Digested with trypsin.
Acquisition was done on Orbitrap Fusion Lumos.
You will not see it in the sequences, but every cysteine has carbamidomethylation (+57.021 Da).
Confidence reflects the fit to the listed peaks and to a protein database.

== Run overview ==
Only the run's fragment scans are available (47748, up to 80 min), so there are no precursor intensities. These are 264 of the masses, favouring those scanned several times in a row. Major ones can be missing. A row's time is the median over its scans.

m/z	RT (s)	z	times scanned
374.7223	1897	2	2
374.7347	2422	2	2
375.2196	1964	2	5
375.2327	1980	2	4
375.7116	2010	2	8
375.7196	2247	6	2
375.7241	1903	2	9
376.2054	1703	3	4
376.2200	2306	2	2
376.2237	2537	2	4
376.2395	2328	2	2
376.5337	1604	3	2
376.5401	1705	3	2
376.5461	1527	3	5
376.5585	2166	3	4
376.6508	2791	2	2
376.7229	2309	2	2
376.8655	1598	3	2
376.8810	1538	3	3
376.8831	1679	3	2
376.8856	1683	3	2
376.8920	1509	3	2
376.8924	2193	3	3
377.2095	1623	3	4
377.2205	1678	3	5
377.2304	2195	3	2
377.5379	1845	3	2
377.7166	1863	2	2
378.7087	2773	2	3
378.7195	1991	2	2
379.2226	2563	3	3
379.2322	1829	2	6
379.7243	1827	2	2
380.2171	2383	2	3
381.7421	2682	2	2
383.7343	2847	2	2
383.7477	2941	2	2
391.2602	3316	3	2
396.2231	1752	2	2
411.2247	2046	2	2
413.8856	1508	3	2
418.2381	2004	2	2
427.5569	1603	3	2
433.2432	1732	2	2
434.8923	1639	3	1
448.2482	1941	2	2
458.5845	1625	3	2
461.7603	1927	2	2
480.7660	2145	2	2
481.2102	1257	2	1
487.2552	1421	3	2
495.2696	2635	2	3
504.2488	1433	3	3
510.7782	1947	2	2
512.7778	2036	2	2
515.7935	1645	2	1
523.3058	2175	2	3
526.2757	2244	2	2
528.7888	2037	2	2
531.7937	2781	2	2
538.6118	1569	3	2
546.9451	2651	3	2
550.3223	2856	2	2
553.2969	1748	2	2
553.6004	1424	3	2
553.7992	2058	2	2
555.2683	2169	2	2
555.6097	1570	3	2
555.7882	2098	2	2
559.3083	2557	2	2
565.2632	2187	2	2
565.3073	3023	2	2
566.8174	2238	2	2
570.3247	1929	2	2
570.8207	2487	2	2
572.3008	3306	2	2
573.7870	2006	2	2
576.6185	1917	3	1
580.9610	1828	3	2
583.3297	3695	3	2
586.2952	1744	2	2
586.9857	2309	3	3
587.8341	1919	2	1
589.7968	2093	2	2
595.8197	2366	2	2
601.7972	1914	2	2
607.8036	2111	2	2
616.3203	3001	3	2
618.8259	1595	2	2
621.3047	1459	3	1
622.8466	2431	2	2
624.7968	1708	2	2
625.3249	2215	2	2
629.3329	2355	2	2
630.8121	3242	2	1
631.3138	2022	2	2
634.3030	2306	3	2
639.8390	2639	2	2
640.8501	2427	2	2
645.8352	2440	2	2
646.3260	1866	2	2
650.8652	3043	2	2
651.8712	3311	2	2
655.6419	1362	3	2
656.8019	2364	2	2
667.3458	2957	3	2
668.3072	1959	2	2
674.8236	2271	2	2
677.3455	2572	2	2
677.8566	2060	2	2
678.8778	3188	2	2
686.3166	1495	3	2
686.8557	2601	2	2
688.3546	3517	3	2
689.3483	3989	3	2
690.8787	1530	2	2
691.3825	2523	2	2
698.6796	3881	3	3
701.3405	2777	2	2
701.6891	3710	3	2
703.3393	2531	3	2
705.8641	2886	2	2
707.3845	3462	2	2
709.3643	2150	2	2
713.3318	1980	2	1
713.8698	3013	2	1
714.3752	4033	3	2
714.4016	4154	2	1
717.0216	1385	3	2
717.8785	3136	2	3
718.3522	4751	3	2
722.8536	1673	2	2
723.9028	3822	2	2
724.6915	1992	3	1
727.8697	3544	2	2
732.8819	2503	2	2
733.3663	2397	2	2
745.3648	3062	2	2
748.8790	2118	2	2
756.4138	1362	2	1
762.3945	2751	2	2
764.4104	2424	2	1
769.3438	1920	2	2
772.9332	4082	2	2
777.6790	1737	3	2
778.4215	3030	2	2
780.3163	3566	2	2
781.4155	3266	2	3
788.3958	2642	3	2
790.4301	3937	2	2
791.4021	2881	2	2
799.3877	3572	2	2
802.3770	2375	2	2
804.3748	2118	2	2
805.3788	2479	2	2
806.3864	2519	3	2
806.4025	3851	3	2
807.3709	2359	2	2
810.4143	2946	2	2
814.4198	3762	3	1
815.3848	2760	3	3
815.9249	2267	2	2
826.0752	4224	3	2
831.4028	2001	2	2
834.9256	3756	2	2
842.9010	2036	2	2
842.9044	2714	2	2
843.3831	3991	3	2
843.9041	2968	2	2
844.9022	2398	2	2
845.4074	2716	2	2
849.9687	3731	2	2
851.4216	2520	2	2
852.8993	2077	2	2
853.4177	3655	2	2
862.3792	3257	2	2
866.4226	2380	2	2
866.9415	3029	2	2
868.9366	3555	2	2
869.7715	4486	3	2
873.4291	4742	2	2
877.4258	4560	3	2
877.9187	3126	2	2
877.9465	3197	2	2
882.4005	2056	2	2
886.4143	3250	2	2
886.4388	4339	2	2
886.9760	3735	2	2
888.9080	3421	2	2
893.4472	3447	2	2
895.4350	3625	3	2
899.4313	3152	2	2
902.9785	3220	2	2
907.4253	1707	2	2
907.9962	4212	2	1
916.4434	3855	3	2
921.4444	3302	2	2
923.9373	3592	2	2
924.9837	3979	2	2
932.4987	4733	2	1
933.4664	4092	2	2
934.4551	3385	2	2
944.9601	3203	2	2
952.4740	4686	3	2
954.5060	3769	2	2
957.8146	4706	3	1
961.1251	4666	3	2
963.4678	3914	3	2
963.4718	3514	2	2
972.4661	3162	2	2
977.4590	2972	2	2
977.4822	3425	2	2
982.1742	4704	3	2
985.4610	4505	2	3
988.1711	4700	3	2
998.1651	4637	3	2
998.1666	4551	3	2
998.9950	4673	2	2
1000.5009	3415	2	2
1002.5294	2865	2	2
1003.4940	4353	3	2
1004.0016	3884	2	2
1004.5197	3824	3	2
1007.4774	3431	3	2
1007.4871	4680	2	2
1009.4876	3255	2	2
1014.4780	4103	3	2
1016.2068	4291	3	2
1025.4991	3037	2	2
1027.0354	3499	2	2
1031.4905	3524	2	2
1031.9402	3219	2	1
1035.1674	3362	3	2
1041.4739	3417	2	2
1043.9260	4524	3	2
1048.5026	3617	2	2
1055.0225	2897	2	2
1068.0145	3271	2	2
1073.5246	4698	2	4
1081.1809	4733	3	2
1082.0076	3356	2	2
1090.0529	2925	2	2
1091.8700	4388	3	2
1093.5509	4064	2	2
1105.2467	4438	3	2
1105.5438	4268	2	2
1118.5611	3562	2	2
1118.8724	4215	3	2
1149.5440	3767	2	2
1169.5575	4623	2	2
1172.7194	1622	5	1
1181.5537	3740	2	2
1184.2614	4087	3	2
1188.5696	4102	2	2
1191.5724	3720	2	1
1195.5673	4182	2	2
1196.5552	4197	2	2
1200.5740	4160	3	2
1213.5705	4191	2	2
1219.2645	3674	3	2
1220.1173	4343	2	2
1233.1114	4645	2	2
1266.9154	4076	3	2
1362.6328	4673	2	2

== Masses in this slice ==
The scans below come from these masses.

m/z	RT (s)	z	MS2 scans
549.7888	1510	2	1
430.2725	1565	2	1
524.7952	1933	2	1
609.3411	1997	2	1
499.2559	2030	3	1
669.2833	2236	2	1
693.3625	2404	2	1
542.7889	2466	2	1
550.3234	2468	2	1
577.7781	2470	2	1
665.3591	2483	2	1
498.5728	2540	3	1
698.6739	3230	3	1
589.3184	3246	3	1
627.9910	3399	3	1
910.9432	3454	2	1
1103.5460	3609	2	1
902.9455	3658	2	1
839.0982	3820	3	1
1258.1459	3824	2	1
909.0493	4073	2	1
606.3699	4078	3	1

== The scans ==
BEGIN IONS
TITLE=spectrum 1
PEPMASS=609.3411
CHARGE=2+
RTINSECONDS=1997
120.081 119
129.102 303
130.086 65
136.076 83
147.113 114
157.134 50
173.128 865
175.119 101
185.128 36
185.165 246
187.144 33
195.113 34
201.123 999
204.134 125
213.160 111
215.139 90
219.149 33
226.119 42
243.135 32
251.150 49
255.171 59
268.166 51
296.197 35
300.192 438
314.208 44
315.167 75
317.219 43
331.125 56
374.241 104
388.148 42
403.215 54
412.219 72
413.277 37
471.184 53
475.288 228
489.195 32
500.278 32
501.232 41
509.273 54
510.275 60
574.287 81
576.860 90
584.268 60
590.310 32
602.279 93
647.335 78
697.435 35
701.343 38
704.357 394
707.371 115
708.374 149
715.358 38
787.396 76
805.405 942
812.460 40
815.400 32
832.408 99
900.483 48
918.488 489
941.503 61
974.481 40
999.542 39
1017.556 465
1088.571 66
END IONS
Candidate: TVVITGGN(+0.98)TGIGK
Est. probability: 99%
Next best: none close
Assignments: {"y1-H2O": 129.102, "y1-NH3": 130.086, "y1": 147.113, "a2": 173.128, "internal-VI-CO": 185.165, "internal-IT-CO": 187.144, "b2": 201.123, "y2": 204.134, "internal-VI": 213.160, "internal-IT": 215.139, "internal-VIT-H2O": 296.197, "b3": 300.192, "internal-VIT": 314.208, "y7-H2O++": 315.167, "y3": 317.219, "internal-TGGN(+0.98)": 331.125, "y4": 374.241, "b4": 413.277, "y5": 475.288, "y11-H2O++": 500.278, "y6": 590.310, "y7": 647.335, "y8": 704.357, "y9-H2O": 787.396, "y9": 805.405, "y10-H2O": 900.483, "y10": 918.488, "y11-H2O": 999.542, "y11": 1017.556}

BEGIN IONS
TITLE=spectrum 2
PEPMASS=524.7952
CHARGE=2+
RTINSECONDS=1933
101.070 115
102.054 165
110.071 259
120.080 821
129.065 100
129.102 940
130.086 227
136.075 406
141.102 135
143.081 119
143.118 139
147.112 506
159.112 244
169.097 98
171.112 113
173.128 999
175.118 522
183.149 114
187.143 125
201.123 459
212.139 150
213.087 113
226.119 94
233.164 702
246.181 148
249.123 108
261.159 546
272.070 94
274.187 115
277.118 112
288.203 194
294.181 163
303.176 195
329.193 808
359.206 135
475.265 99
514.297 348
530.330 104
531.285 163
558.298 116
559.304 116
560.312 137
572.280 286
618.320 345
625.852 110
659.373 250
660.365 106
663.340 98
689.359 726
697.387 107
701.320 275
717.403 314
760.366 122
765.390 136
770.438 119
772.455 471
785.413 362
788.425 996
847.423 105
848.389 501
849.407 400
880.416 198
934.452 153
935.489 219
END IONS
Candidate: M(+15.99)KLELELR with an M+1 precursor
Est. probability: 80%
Next best: another sequence or form 20%
Assignments: {"Imm-E": 102.054, "y1": 175.118, "b2-CH4SO": 212.139, "y2": 288.203, "y4": 530.330, "y5": 659.373, "y6": 772.455}

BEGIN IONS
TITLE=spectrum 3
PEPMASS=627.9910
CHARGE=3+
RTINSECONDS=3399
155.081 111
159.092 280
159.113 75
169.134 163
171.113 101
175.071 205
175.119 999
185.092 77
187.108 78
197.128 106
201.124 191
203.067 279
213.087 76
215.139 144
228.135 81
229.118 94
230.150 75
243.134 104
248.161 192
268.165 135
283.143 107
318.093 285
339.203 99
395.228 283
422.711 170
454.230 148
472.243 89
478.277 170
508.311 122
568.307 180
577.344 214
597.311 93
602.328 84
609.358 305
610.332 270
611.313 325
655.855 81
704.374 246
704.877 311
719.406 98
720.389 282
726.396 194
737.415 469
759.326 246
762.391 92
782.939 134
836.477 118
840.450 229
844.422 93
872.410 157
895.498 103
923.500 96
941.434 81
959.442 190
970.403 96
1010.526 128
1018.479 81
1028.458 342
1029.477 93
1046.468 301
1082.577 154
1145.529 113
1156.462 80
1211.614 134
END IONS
Candidate: SDDLGRDLSSVQTLFTK
Est. probability: 99%
Next best: none close
Assignments: {"internal-SV-CO": 159.113, "internal-LG": 171.113, "a2": 175.071, "internal-SV": 187.108, "internal-TL-H2O": 197.128, "internal-LS": 201.124, "b2": 203.067, "internal-TL": 215.139, "internal-VQ": 228.135, "internal-DL": 229.118, "y2-H2O": 230.150, "y2": 248.161, "b3": 318.093, "y3": 395.228, "y4": 508.311, "y5": 609.358, "y11-NH3++": 611.313, "y6-H2O": 719.406, "y6-NH3": 720.389, "y13++": 726.396, "y6": 737.415, "b7": 759.326, "y14++": 782.939, "y7": 836.477, "y15++": 840.450, "b8": 872.410, "b9-H2O": 941.434, "b9": 959.442, "a10": 1018.479, "b10-H2O": 1028.458, "b10": 1046.468, "b11": 1145.529}

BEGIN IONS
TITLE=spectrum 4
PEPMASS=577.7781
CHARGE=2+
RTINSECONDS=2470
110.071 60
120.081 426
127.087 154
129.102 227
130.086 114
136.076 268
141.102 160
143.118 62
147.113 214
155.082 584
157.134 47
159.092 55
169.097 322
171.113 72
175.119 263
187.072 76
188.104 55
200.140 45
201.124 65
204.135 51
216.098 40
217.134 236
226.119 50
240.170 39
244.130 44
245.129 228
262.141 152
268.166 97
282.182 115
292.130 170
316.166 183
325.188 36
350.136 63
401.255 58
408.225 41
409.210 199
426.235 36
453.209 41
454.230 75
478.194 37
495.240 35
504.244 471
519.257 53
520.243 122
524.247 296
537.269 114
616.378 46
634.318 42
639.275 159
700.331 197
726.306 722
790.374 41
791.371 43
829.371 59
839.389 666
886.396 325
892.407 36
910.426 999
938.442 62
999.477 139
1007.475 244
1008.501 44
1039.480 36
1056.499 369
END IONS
Candidate: FPALSDAYDR
Est. probability: 99%
Next best: none close
Assignments: {"Imm-F": 120.081, "Imm-Y": 136.076, "internal-PA-CO": 141.102, "internal-PA": 169.097, "y1": 175.119, "internal-DA": 187.072, "internal-LS": 201.124, "a2": 217.134, "b2": 245.129, "internal-PAL": 282.182, "b3": 316.166, "internal-DAY": 350.136, "y3": 453.209, "y9-H2O++": 495.240, "y9++": 504.244, "y4": 524.247, "y5": 639.275, "y6": 726.306, "y7": 839.389, "y8": 910.426, "y9": 1007.475}

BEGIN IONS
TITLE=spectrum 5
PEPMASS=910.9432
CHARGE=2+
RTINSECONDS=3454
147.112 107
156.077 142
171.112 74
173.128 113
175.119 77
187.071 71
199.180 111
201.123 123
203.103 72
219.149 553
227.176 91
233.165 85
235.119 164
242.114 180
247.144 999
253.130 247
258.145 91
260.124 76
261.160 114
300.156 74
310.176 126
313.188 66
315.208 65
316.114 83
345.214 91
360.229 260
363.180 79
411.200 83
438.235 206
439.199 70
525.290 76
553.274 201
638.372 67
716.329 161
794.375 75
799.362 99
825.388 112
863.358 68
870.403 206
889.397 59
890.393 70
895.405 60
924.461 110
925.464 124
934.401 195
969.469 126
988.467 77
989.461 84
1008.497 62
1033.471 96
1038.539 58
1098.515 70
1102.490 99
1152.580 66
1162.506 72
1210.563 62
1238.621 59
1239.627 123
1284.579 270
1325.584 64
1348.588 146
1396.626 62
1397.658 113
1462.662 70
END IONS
Candidate: VFLLGEEVAM(+15.99)YDGAYK
Est. probability: 99%
Next best: none close
Assignments: {"y1": 147.112, "a2": 219.149, "b2": 247.144, "internal-LGE": 300.156, "y2": 310.176, "internal-GEE": 316.114, "b3": 360.229, "y4": 438.235, "y6": 716.329, "y7-CH4SO": 799.362, "y7": 863.358, "y8-CH4SO": 870.403, "y8": 934.401, "y9-CH4SO": 969.469, "y9": 1033.471, "y10-CH4SO": 1098.515, "y10": 1162.506, "y12-CH4SO": 1284.579, "y12": 1348.588, "y13-CH4SO": 1397.658}

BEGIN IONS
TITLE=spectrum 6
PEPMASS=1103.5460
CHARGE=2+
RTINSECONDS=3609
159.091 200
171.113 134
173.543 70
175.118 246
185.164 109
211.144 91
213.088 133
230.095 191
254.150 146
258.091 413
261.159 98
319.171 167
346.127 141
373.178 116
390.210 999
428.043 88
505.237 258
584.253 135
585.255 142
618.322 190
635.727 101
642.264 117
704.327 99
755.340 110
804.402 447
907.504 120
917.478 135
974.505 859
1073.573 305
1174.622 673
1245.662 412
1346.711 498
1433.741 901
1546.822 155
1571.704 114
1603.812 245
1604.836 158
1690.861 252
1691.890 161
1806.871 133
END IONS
Candidate: VATEDSGLSTATVGLWIDAGSR
Est. probability: 65%
Next best: VATEDSGISTATVGLWIDAGSR 25%
The sequence fits with Ile and with Leu.
Assignments (first sequence): {"Imm-W": 159.091, "b2": 171.113, "y1": 175.118, "b3-H2O": 254.150, "y3": 319.171, "internal-TED": 346.127, "y4-NH3": 373.178, "y4": 390.210, "y5": 505.237, "b6-H2O": 585.255, "y6": 618.322, "b7-H2O": 642.264, "y7": 804.402, "y8": 917.478, "y9": 974.505, "y10": 1073.573, "y11": 1174.622, "y12": 1245.662, "y13": 1346.711, "y14": 1433.741, "y15": 1546.822, "y17": 1690.861}

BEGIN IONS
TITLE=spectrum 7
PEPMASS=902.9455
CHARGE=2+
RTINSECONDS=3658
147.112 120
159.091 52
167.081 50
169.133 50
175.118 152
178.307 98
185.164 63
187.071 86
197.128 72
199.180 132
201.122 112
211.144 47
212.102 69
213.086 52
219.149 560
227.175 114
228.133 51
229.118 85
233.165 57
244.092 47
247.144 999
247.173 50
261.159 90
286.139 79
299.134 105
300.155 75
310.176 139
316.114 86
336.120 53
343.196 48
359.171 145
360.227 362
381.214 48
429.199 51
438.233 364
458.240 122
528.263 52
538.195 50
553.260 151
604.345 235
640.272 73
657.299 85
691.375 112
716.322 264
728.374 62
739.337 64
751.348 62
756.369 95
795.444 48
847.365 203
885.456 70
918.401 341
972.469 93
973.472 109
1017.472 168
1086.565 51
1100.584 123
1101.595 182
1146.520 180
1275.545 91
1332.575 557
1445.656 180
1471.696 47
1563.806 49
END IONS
Against scan 5, this peptide measures about 16.00 Da lighter. The peaks in common include scan 5's b2, b3, y1, y2, y4 and y6. Moved by the same mass: that scan's y7 to 847.365, y8 to 918.401, y9 to 1017.472, y10 to 1146.520, y12 to 1332.575.
Candidate: VFLLGEEVAMYDGAYK
Est. probability: 99%
Next best: none close
Assignments: {"y1": 147.112, "internal-GE": 187.071, "internal-LL-CO": 199.180, "internal-EV-CO": 201.122, "a2": 219.149, "internal-LL": 227.175, "internal-EV": 229.118, "internal-FL-CO": 233.165, "internal-DGA": 244.092, "b2": 247.144, "internal-FL": 261.159, "internal-LGE": 300.155, "y2": 310.176, "internal-GEE": 316.114, "internal-YDG": 336.120, "b3": 360.227, "y3": 381.214, "internal-LGEE": 429.199, "y4": 438.233, "y5": 553.260, "y6": 716.322, "y7": 847.365, "y8": 918.401, "y9": 1017.472, "y10": 1146.520, "y11": 1275.545, "y12": 1332.575, "y13": 1445.656}

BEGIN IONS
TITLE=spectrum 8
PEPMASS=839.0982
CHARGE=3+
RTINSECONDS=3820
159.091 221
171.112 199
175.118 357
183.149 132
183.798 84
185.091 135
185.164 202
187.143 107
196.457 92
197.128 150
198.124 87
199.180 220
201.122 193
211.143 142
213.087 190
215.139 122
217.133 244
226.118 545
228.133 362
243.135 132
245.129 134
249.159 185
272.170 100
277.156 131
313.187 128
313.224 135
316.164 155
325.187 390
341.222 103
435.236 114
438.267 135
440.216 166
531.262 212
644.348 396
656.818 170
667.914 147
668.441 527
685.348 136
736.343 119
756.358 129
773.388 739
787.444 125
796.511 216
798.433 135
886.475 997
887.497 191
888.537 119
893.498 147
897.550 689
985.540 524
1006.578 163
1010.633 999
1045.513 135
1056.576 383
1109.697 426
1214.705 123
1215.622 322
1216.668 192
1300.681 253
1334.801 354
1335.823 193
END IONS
Candidate: AVGLASADIGGTSDPFAVIELNNQR
Est. probability: 99%
Next best: none close
Assignments: {"b2": 171.112, "y1": 175.118, "b3": 228.133, "internal-PFA": 316.164, "y4": 531.262, "y5": 644.348, "b8": 685.348, "y6-NH3": 756.358, "y6": 773.388, "b9": 798.433, "y7": 886.475, "y8": 985.540, "y9": 1056.576}

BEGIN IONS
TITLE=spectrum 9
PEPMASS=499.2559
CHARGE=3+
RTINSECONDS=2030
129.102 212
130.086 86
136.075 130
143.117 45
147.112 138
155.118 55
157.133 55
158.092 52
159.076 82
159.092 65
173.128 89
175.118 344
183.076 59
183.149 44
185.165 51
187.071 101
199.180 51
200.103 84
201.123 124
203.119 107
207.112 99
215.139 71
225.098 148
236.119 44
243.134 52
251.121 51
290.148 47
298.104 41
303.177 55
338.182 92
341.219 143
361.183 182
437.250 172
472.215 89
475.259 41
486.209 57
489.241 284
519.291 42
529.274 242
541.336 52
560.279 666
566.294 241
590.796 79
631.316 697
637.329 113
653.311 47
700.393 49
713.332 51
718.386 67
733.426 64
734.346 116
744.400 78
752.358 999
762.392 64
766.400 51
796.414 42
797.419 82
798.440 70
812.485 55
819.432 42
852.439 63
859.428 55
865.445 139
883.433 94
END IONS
Candidate: HSLVEADIAAQADR
Est. probability: 99%
Next best: none close
Assignments: {"y1-NH3": 158.092, "internal-AD-CO": 159.076, "internal-SL-CO": 173.128, "y1": 175.118, "internal-AD": 187.071, "internal-AQ": 200.103, "internal-SL": 201.123, "b2": 225.098, "y4-H2O++": 236.119, "y2": 290.148, "b3": 338.182, "y3": 361.183, "b4": 437.250, "y4-NH3": 472.215, "y4": 489.241, "y5": 560.279, "b5": 566.294, "y6": 631.316, "b6": 637.329, "b7-H2O": 734.346, "y7": 744.400, "b7": 752.358, "y8": 859.428, "b8": 865.445}

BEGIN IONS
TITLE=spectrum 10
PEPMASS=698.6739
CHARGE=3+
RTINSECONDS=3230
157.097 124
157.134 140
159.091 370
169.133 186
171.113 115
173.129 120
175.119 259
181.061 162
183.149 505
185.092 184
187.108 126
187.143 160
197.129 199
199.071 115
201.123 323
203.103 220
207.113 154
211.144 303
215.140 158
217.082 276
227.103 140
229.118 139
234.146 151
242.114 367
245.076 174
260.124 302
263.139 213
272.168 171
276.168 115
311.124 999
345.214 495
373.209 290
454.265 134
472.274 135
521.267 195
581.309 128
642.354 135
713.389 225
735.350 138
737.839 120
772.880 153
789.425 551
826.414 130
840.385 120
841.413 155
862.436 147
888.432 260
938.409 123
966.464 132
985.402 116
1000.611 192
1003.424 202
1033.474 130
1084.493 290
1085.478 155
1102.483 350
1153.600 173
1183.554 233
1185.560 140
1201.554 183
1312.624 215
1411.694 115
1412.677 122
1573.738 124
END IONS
Candidate: TTGIVFDSGDGVSHTVPIYE
Est. probability: 90%
Next best: none close
Assignments: {"b2-H2O": 185.092, "b2": 203.103, "b3-H2O": 242.114, "b3": 260.124, "y2": 311.124, "a4": 345.214, "b4": 373.209, "b5-H2O": 454.265, "b5": 472.274, "y4": 521.267, "b15++": 737.839, "b16": 1573.738}

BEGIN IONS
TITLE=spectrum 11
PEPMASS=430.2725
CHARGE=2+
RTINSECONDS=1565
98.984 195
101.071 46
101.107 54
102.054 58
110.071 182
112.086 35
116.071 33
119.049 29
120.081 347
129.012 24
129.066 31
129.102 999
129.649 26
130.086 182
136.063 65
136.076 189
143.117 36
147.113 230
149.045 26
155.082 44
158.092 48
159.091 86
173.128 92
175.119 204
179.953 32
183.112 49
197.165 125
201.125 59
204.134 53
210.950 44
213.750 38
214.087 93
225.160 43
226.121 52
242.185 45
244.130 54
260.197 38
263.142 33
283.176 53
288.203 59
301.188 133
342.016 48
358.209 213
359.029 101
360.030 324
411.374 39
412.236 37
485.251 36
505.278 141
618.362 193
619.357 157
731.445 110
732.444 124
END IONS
Candidate: KILFGPGK
Est. probability: 99%
Next best: none close
Assignments: {"a1": 101.107, "Imm-F": 120.081, "y1-H2O": 129.102, "y1-NH3": 130.086, "y1": 147.113, "y2": 204.134, "b2-NH3": 225.160, "b2": 242.185, "y3-H2O": 283.176, "y3": 301.188, "y4": 358.209, "y5": 505.278, "y6": 618.362, "y7": 731.445}

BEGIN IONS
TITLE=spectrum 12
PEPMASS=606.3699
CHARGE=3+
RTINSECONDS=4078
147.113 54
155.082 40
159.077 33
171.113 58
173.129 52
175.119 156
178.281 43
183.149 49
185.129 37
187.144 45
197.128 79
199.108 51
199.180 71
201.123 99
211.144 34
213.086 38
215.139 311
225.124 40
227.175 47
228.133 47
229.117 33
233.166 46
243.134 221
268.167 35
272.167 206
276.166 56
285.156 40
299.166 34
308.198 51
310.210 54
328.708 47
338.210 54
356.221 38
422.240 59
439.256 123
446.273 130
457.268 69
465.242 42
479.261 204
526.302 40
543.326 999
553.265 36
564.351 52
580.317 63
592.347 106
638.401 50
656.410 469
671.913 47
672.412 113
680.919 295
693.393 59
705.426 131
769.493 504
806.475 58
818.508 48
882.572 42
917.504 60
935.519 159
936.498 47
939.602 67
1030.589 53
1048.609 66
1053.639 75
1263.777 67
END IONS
Candidate: ELITPPLNGLILPGITR
Est. probability: 99%
Next best: none close
Assignments: {"internal-PG": 155.082, "internal-GL": 171.113, "y1": 175.119, "internal-PL-CO": 183.149, "internal-TP": 199.108, "internal-LI-CO": 199.180, "internal-PL": 211.144, "a2": 215.139, "b2-H2O": 225.124, "internal-LI": 227.175, "internal-LN": 228.133, "b2": 243.134, "internal-LPG": 268.167, "y5++": 272.167, "y2": 276.166, "internal-LNG": 285.156, "internal-PPL": 308.198, "y6++": 328.708, "b3-H2O": 338.210, "b3": 356.221, "internal-PPLN": 422.240, "b4-H2O": 439.256, "y4": 446.273, "b4": 457.268, "internal-PPLNG": 479.261, "y5-NH3": 526.302, "y5": 543.326, "internal-PPLNGL": 592.347, "y6-H2O": 638.401, "y6": 656.410, "y13-H2O++": 671.913, "y13-NH3++": 672.412, "y13++": 680.919, "y7": 769.493, "y8": 882.572, "b9-H2O": 917.504, "b9": 935.519, "y9": 939.602, "b10-H2O": 1030.589, "b10": 1048.609, "y10": 1053.639, "y12": 1263.777}

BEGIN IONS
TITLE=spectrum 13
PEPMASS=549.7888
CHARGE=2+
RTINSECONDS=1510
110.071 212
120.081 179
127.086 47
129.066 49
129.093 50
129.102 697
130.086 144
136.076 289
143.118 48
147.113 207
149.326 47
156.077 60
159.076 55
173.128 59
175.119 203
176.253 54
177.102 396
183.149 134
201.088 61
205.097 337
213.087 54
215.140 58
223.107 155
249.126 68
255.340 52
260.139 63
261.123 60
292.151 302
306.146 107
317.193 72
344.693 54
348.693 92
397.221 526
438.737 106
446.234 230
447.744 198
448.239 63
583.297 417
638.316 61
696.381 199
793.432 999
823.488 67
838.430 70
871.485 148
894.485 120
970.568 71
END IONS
Candidate: GFTPLHEAAR
Est. probability: 99%
Next best: none close
Assignments: {"Imm-H": 110.071, "Imm-F": 120.081, "y1": 175.119, "a2": 177.102, "internal-EA": 201.088, "b2": 205.097, "internal-FT": 249.126, "y5++": 292.151, "b3": 306.146, "y3": 317.193, "y6++": 348.693, "y7++": 397.221, "y8-H2O++": 438.737, "y4": 446.234, "y8++": 447.744, "y5": 583.297, "y6": 696.381, "y7": 793.432, "y8": 894.485}

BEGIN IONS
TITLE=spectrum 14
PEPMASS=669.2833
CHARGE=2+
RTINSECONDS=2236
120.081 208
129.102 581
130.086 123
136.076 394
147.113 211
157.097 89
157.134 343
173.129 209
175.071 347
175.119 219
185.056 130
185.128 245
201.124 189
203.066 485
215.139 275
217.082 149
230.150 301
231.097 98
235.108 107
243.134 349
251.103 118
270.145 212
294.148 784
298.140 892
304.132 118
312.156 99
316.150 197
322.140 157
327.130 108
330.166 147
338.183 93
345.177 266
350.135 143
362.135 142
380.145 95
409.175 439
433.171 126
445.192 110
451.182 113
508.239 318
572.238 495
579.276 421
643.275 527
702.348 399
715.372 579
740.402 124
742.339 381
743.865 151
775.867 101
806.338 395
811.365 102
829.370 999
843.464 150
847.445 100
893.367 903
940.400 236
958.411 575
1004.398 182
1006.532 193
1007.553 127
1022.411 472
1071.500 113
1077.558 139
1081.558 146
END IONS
Candidate: N(+0.98)SLESYAYN(+0.98)M(+15.99)K
Est. probability: 98%
Next best: none close
Assignments: {"y1-H2O": 129.102, "y1-NH3": 130.086, "Imm-Y": 136.076, "y1": 147.113, "internal-SL-CO": 173.129, "a2": 175.071, "b2-H2O": 185.056, "internal-SL": 201.124, "b2": 203.066, "internal-LE-CO": 215.139, "internal-ES": 217.082, "y2-CH4SO": 230.150, "internal-YA": 235.108, "internal-LE": 243.134, "internal-SY": 251.103, "y2": 294.148, "b3-H2O": 298.140, "internal-SLE-H2O": 312.156, "b3": 316.150, "y5++": 322.140, "internal-SLE": 330.166, "y3-CH4SO": 345.177, "internal-AYN(+0.98)": 350.135, "internal-ESY-H2O": 362.135, "internal-ESY": 380.145, "y3": 409.175, "b4": 445.192, "internal-ESYA": 451.182, "y4-CH4SO": 508.239, "y4": 572.238, "y5-CH4SO": 579.276, "y5": 643.275, "y6-CH4SO": 742.339, "y6": 806.338, "y7-CH4SO": 829.370, "y7": 893.367, "y8-CH4SO": 958.411, "y8-H2O": 1004.398, "y8": 1022.411, "y9-CH4SO": 1071.500}

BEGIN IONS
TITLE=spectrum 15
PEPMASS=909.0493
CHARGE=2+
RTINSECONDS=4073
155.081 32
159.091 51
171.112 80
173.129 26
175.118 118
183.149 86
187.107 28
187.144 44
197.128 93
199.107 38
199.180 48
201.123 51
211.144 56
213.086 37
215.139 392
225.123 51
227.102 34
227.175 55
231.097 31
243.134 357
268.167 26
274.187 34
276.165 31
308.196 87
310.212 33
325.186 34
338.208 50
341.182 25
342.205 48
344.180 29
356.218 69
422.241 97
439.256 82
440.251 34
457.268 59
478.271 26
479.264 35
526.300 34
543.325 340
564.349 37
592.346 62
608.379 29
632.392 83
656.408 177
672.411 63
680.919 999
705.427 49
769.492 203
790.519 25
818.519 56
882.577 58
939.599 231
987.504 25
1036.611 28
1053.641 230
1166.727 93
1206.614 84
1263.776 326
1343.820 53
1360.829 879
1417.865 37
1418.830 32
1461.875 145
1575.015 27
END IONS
Same neutral mass as scan 12, at another charge and at about the same time. The peaks in common include that scan's y5, y6, y7, y8, y9, y10, y12 and y13++.
Candidate: ELITPPLNGLILPGITR
Est. probability: 99%
Next best: none close
Assignments: {"internal-PG": 155.081, "internal-GL": 171.112, "y1": 175.118, "internal-PL-CO": 183.149, "internal-TP": 199.107, "internal-LI-CO": 199.180, "internal-PL": 211.144, "a2": 215.139, "b2-H2O": 225.123, "internal-LI": 227.175, "b2": 243.134, "internal-LPG": 268.167, "y2": 276.165, "internal-PPL": 308.196, "internal-PLN": 325.186, "b3-H2O": 338.208, "b3": 356.218, "internal-PPLN": 422.241, "b4-H2O": 439.256, "b4": 457.268, "internal-PPLNG": 479.264, "y5-NH3": 526.300, "y5": 543.325, "internal-PPLNGL": 592.346, "internal-PLNGLI": 608.379, "y12++": 632.392, "y6": 656.408, "y13-NH3++": 672.411, "y13++": 680.919, "y7": 769.492, "y8": 882.577, "y9": 939.599, "y10-NH3": 1036.611, "y10": 1053.641, "y11": 1166.727, "y12": 1263.776, "y13": 1360.829, "y14": 1461.875}

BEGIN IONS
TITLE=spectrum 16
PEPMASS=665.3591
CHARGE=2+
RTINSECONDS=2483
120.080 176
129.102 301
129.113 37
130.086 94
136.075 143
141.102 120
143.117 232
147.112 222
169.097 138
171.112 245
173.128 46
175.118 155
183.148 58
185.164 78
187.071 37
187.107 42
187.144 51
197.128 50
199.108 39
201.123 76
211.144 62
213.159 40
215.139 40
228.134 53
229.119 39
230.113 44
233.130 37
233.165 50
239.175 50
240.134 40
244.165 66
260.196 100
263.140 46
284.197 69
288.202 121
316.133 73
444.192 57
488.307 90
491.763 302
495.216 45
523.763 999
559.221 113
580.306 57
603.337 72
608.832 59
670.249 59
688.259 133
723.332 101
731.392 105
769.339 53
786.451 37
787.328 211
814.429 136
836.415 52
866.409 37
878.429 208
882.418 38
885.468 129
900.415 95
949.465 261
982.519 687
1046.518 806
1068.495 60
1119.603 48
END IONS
Candidate: GLIPAM(+15.99)QDEVIK
Est. probability: 99%
Next best: none close
Assignments: {"y1-H2O": 129.102, "y1-NH3": 130.086, "internal-PA-CO": 141.102, "a2": 143.117, "y1": 147.112, "internal-PA": 169.097, "b2": 171.112, "internal-IP-CO": 183.148, "internal-VI-CO": 185.164, "internal-EV-CO": 201.123, "internal-IP": 211.144, "internal-VI": 213.159, "internal-EV": 229.119, "y2": 260.196, "b3": 284.197, "internal-PAM(+15.99)": 316.133, "internal-PAM(+15.99)Q": 444.192, "y4": 488.307, "y9-CH4SO++": 491.763, "y9++": 523.763, "internal-PAM(+15.99)QD": 559.221, "y10++": 580.306, "y5": 603.337, "internal-PAM(+15.99)QDE": 688.259, "y6": 731.392, "y7-CH4SO": 814.429, "y7": 878.429, "y8-CH4SO": 885.468, "y8": 949.465, "y9-CH4SO": 982.519, "y9": 1046.518, "b11-CH4SO": 1119.603}

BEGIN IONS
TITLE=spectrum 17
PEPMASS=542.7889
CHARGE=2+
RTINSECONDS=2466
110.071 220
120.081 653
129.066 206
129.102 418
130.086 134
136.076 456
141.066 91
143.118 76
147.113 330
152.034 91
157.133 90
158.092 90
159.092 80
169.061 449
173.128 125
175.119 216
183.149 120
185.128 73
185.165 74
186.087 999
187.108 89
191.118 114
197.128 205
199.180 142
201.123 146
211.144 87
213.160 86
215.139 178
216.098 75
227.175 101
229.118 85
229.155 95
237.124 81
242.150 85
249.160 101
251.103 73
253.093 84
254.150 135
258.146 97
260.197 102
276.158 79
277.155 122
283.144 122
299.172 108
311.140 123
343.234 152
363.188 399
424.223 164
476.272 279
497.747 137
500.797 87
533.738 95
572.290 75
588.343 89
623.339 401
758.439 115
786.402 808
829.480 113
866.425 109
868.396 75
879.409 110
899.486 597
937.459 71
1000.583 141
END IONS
Candidate: GQIYFLSEK
Est. probability: 99%
Next best: none close
Assignments: {"Imm-F": 120.081, "y1-H2O": 129.102, "y1-NH3": 130.086, "Imm-Y": 136.076, "y1": 147.113, "a2": 158.092, "b2-NH3": 169.061, "internal-LS-CO": 173.128, "b2": 186.087, "internal-LS": 201.123, "internal-QI": 242.150, "internal-IY-CO": 249.160, "y2-H2O": 258.146, "y2": 276.158, "internal-IY": 277.155, "internal-YF-CO": 283.144, "b3": 299.172, "internal-YF": 311.140, "y3": 363.188, "internal-IYF": 424.223, "y4": 476.272, "y5": 623.339, "y6": 786.402, "y7": 899.486}

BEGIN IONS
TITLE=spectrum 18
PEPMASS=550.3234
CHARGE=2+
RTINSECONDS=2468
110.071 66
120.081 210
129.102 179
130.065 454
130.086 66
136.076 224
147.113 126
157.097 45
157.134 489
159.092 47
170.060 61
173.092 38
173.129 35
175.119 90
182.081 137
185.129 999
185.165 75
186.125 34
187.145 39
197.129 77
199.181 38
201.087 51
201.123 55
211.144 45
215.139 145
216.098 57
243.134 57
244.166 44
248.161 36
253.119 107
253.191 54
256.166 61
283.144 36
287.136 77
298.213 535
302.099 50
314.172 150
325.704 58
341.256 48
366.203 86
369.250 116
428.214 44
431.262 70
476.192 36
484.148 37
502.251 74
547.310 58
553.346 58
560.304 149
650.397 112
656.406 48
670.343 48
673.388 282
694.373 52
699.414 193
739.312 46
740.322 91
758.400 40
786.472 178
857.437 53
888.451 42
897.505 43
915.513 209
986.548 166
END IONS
Candidate: none found

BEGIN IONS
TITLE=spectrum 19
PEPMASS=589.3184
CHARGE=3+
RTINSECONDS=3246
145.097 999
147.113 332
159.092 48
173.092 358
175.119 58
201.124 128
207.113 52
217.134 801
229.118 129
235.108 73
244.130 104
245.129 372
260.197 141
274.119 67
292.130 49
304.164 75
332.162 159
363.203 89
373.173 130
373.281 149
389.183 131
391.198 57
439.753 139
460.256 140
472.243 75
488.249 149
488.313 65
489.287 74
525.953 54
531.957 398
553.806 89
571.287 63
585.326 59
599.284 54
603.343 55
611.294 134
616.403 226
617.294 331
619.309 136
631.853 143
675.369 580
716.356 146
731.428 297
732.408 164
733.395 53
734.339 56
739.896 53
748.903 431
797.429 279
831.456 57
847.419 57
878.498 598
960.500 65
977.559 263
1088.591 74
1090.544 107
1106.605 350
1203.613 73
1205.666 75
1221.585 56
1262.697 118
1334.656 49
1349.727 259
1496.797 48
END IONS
Candidate: TAPFSGVEVFN(+0.98)KDLLK
Est. probability: 99%
Next best: none close
Assignments: {"a2": 145.097, "y1": 147.113, "b2": 173.092, "internal-VE-CO": 201.124, "internal-FS-CO": 207.113, "internal-PF-CO": 217.134, "internal-VE": 229.118, "internal-FS": 235.108, "internal-N(+0.98)K": 244.130, "internal-PF": 245.129, "y2": 260.197, "internal-FSG-H2O": 274.119, "internal-FSG": 292.130, "internal-PFS": 332.162, "internal-SGVE": 373.173, "y3": 373.281, "internal-PFSG": 389.183, "internal-FN(+0.98)K": 391.198, "y7++": 439.753, "internal-N(+0.98)KDL": 472.243, "internal-PFSGV": 488.249, "y4": 488.313, "y8++": 489.287, "y14+++": 531.957, "y9++": 553.806, "y10++": 603.343, "y5": 616.403, "internal-PFSGVE": 617.294, "y11++": 631.853, "y12++": 675.369, "y6": 731.428, "y13-H2O++": 739.896, "y13++": 748.903, "y14++": 797.429, "y7": 878.498, "y8": 977.559, "y9-H2O": 1088.591, "y9": 1106.605, "y10": 1205.666, "y11": 1262.697, "y12": 1349.727, "y13": 1496.797}

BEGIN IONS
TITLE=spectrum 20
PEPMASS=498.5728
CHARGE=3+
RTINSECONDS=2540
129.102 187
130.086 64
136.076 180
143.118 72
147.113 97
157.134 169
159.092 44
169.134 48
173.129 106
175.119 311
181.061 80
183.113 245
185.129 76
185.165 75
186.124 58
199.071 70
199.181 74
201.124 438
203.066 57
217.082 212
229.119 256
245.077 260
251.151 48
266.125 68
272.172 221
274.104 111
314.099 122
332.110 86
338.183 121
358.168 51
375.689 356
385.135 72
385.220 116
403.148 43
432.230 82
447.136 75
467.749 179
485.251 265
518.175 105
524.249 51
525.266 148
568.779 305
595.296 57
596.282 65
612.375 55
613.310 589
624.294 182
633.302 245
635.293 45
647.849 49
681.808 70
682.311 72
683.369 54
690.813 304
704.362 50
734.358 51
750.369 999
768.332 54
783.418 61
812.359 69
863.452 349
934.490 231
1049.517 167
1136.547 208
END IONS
Candidate: LDESN(+0.98)ALHQFYR
Est. probability: 99%
Next best: none close
Assignments: {"Imm-Y": 136.076, "internal-AL-CO": 157.134, "y1": 175.119, "internal-AL": 185.129, "internal-ES-H2O": 199.071, "a2": 201.124, "internal-SN(+0.98)": 203.066, "internal-ES": 217.082, "b2": 229.119, "internal-DE": 245.077, "internal-LH": 251.151, "internal-HQ": 266.125, "internal-SN(+0.98)A": 274.104, "internal-DES-H2O": 314.099, "internal-DES": 332.110, "y2": 338.183, "y5++": 375.689, "internal-ESN(+0.98)A": 403.148, "y6++": 432.230, "internal-DESN(+0.98)": 447.136, "y7++": 467.749, "y3": 485.251, "y8++": 525.266, "y9++": 568.779, "y4-H2O": 595.296, "y4-NH3": 596.282, "y4": 613.310, "y10-H2O++": 624.294, "y10++": 633.302, "y11-H2O++": 681.808, "y11-H2O++ M+1": 682.311, "y11++": 690.813, "y5": 750.369, "y6": 863.452, "y7": 934.490, "y8": 1049.517, "y9": 1136.547}

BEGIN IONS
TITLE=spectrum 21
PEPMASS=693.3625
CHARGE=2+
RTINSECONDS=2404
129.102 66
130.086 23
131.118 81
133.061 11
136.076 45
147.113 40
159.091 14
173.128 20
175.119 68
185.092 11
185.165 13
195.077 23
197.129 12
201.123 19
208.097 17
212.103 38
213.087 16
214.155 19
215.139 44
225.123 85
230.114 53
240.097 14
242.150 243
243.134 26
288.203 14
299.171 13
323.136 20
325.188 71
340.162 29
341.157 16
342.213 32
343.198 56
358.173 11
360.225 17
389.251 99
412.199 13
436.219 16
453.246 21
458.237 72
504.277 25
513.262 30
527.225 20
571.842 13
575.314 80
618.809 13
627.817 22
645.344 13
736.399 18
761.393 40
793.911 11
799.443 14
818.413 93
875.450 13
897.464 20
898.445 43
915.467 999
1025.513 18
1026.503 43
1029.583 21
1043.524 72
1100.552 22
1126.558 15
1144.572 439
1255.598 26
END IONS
Candidate: IQTQPGWAN(+0.98)TLR
Est. probability: 99%
Next best: none close
Assignments: {"Imm-W": 159.091, "y1": 175.119, "internal-TL-H2O": 197.129, "internal-QT-H2O": 212.103, "a2": 214.155, "internal-TL": 215.139, "b2-NH3": 225.123, "internal-QT": 230.114, "b2": 242.150, "y2": 288.203, "b3-H2O": 325.188, "internal-QTQ-H2O": 340.162, "b3": 343.198, "internal-QTQ": 358.173, "y3": 389.251, "internal-PGWA": 412.199, "b4-H2O": 453.246, "y8++": 458.237, "y4": 504.277, "y9-H2O++": 513.262, "internal-PGWAN(+0.98)": 527.225, "y5": 575.314, "y11-H2O++": 627.817, "y6": 761.393, "y7": 818.413, "y8-H2O": 897.464, "y8-NH3": 898.445, "y8": 915.467, "y9-H2O": 1025.513, "y9-NH3": 1026.503, "y9": 1043.524, "y10-H2O": 1126.558, "y10": 1144.572, "y11-NH3": 1255.598}

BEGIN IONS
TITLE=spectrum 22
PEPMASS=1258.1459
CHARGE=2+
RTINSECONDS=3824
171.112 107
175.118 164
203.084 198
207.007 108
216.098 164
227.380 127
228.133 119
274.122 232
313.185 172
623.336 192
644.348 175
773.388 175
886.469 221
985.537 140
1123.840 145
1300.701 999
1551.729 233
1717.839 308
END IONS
The same neutral mass as scan 8, in a different charge state and at about the same time. Shared peaks include that scan's b2, b3, y1, y5, y6, y7 and y8.
Candidate: AVGLASADIGGTSDPFAVIELNNQR
Est. probability: 90%
Next best: none close
Assignments: {"b2": 171.112, "y1": 175.118, "internal-GGT": 216.098, "b3": 228.133, "y5": 644.348, "y6": 773.388, "y7": 886.469, "y8": 985.537, "y11": 1300.701, "y16": 1717.839}

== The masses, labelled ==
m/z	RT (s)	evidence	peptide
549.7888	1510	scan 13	GFTPLHEAAR
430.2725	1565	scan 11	KILFGPGK
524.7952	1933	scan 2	M(+15.99)KLELELR with an M+1 precursor (uncertain)
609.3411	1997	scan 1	TVVITGGN(+0.98)TGIGK
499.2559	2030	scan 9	HSLVEADIAAQADR
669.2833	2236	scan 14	N(+0.98)SLESYAYN(+0.98)M(+15.99)K
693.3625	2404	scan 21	IQTQPGWAN(+0.98)TLR
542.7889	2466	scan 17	GQIYFLSEK
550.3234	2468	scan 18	unknown
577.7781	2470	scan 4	FPALSDAYDR
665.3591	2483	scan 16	GLIPAM(+15.99)QDEVIK
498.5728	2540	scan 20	LDESN(+0.98)ALHQFYR
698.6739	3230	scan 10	TTGIVFDSGDGVSHTVPIYE
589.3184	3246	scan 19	TAPFSGVEVFN(+0.98)KDLLK
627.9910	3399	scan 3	SDDLGRDLSSVQTLFTK
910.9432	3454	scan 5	VFLLGEEVAM(+15.99)YDGAYK
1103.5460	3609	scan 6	VATEDSGLSTATVGLWIDAGSR (I or L uncertain)
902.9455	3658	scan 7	VFLLGEEVAMYDGAYK
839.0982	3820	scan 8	AVGLASADIGGTSDPFAVIELNNQR
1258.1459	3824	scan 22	AVGLASADIGGTSDPFAVIELNNQR
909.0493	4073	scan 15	ELITPPLNGLILPGITR
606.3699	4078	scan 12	ELITPPLNGLILPGITR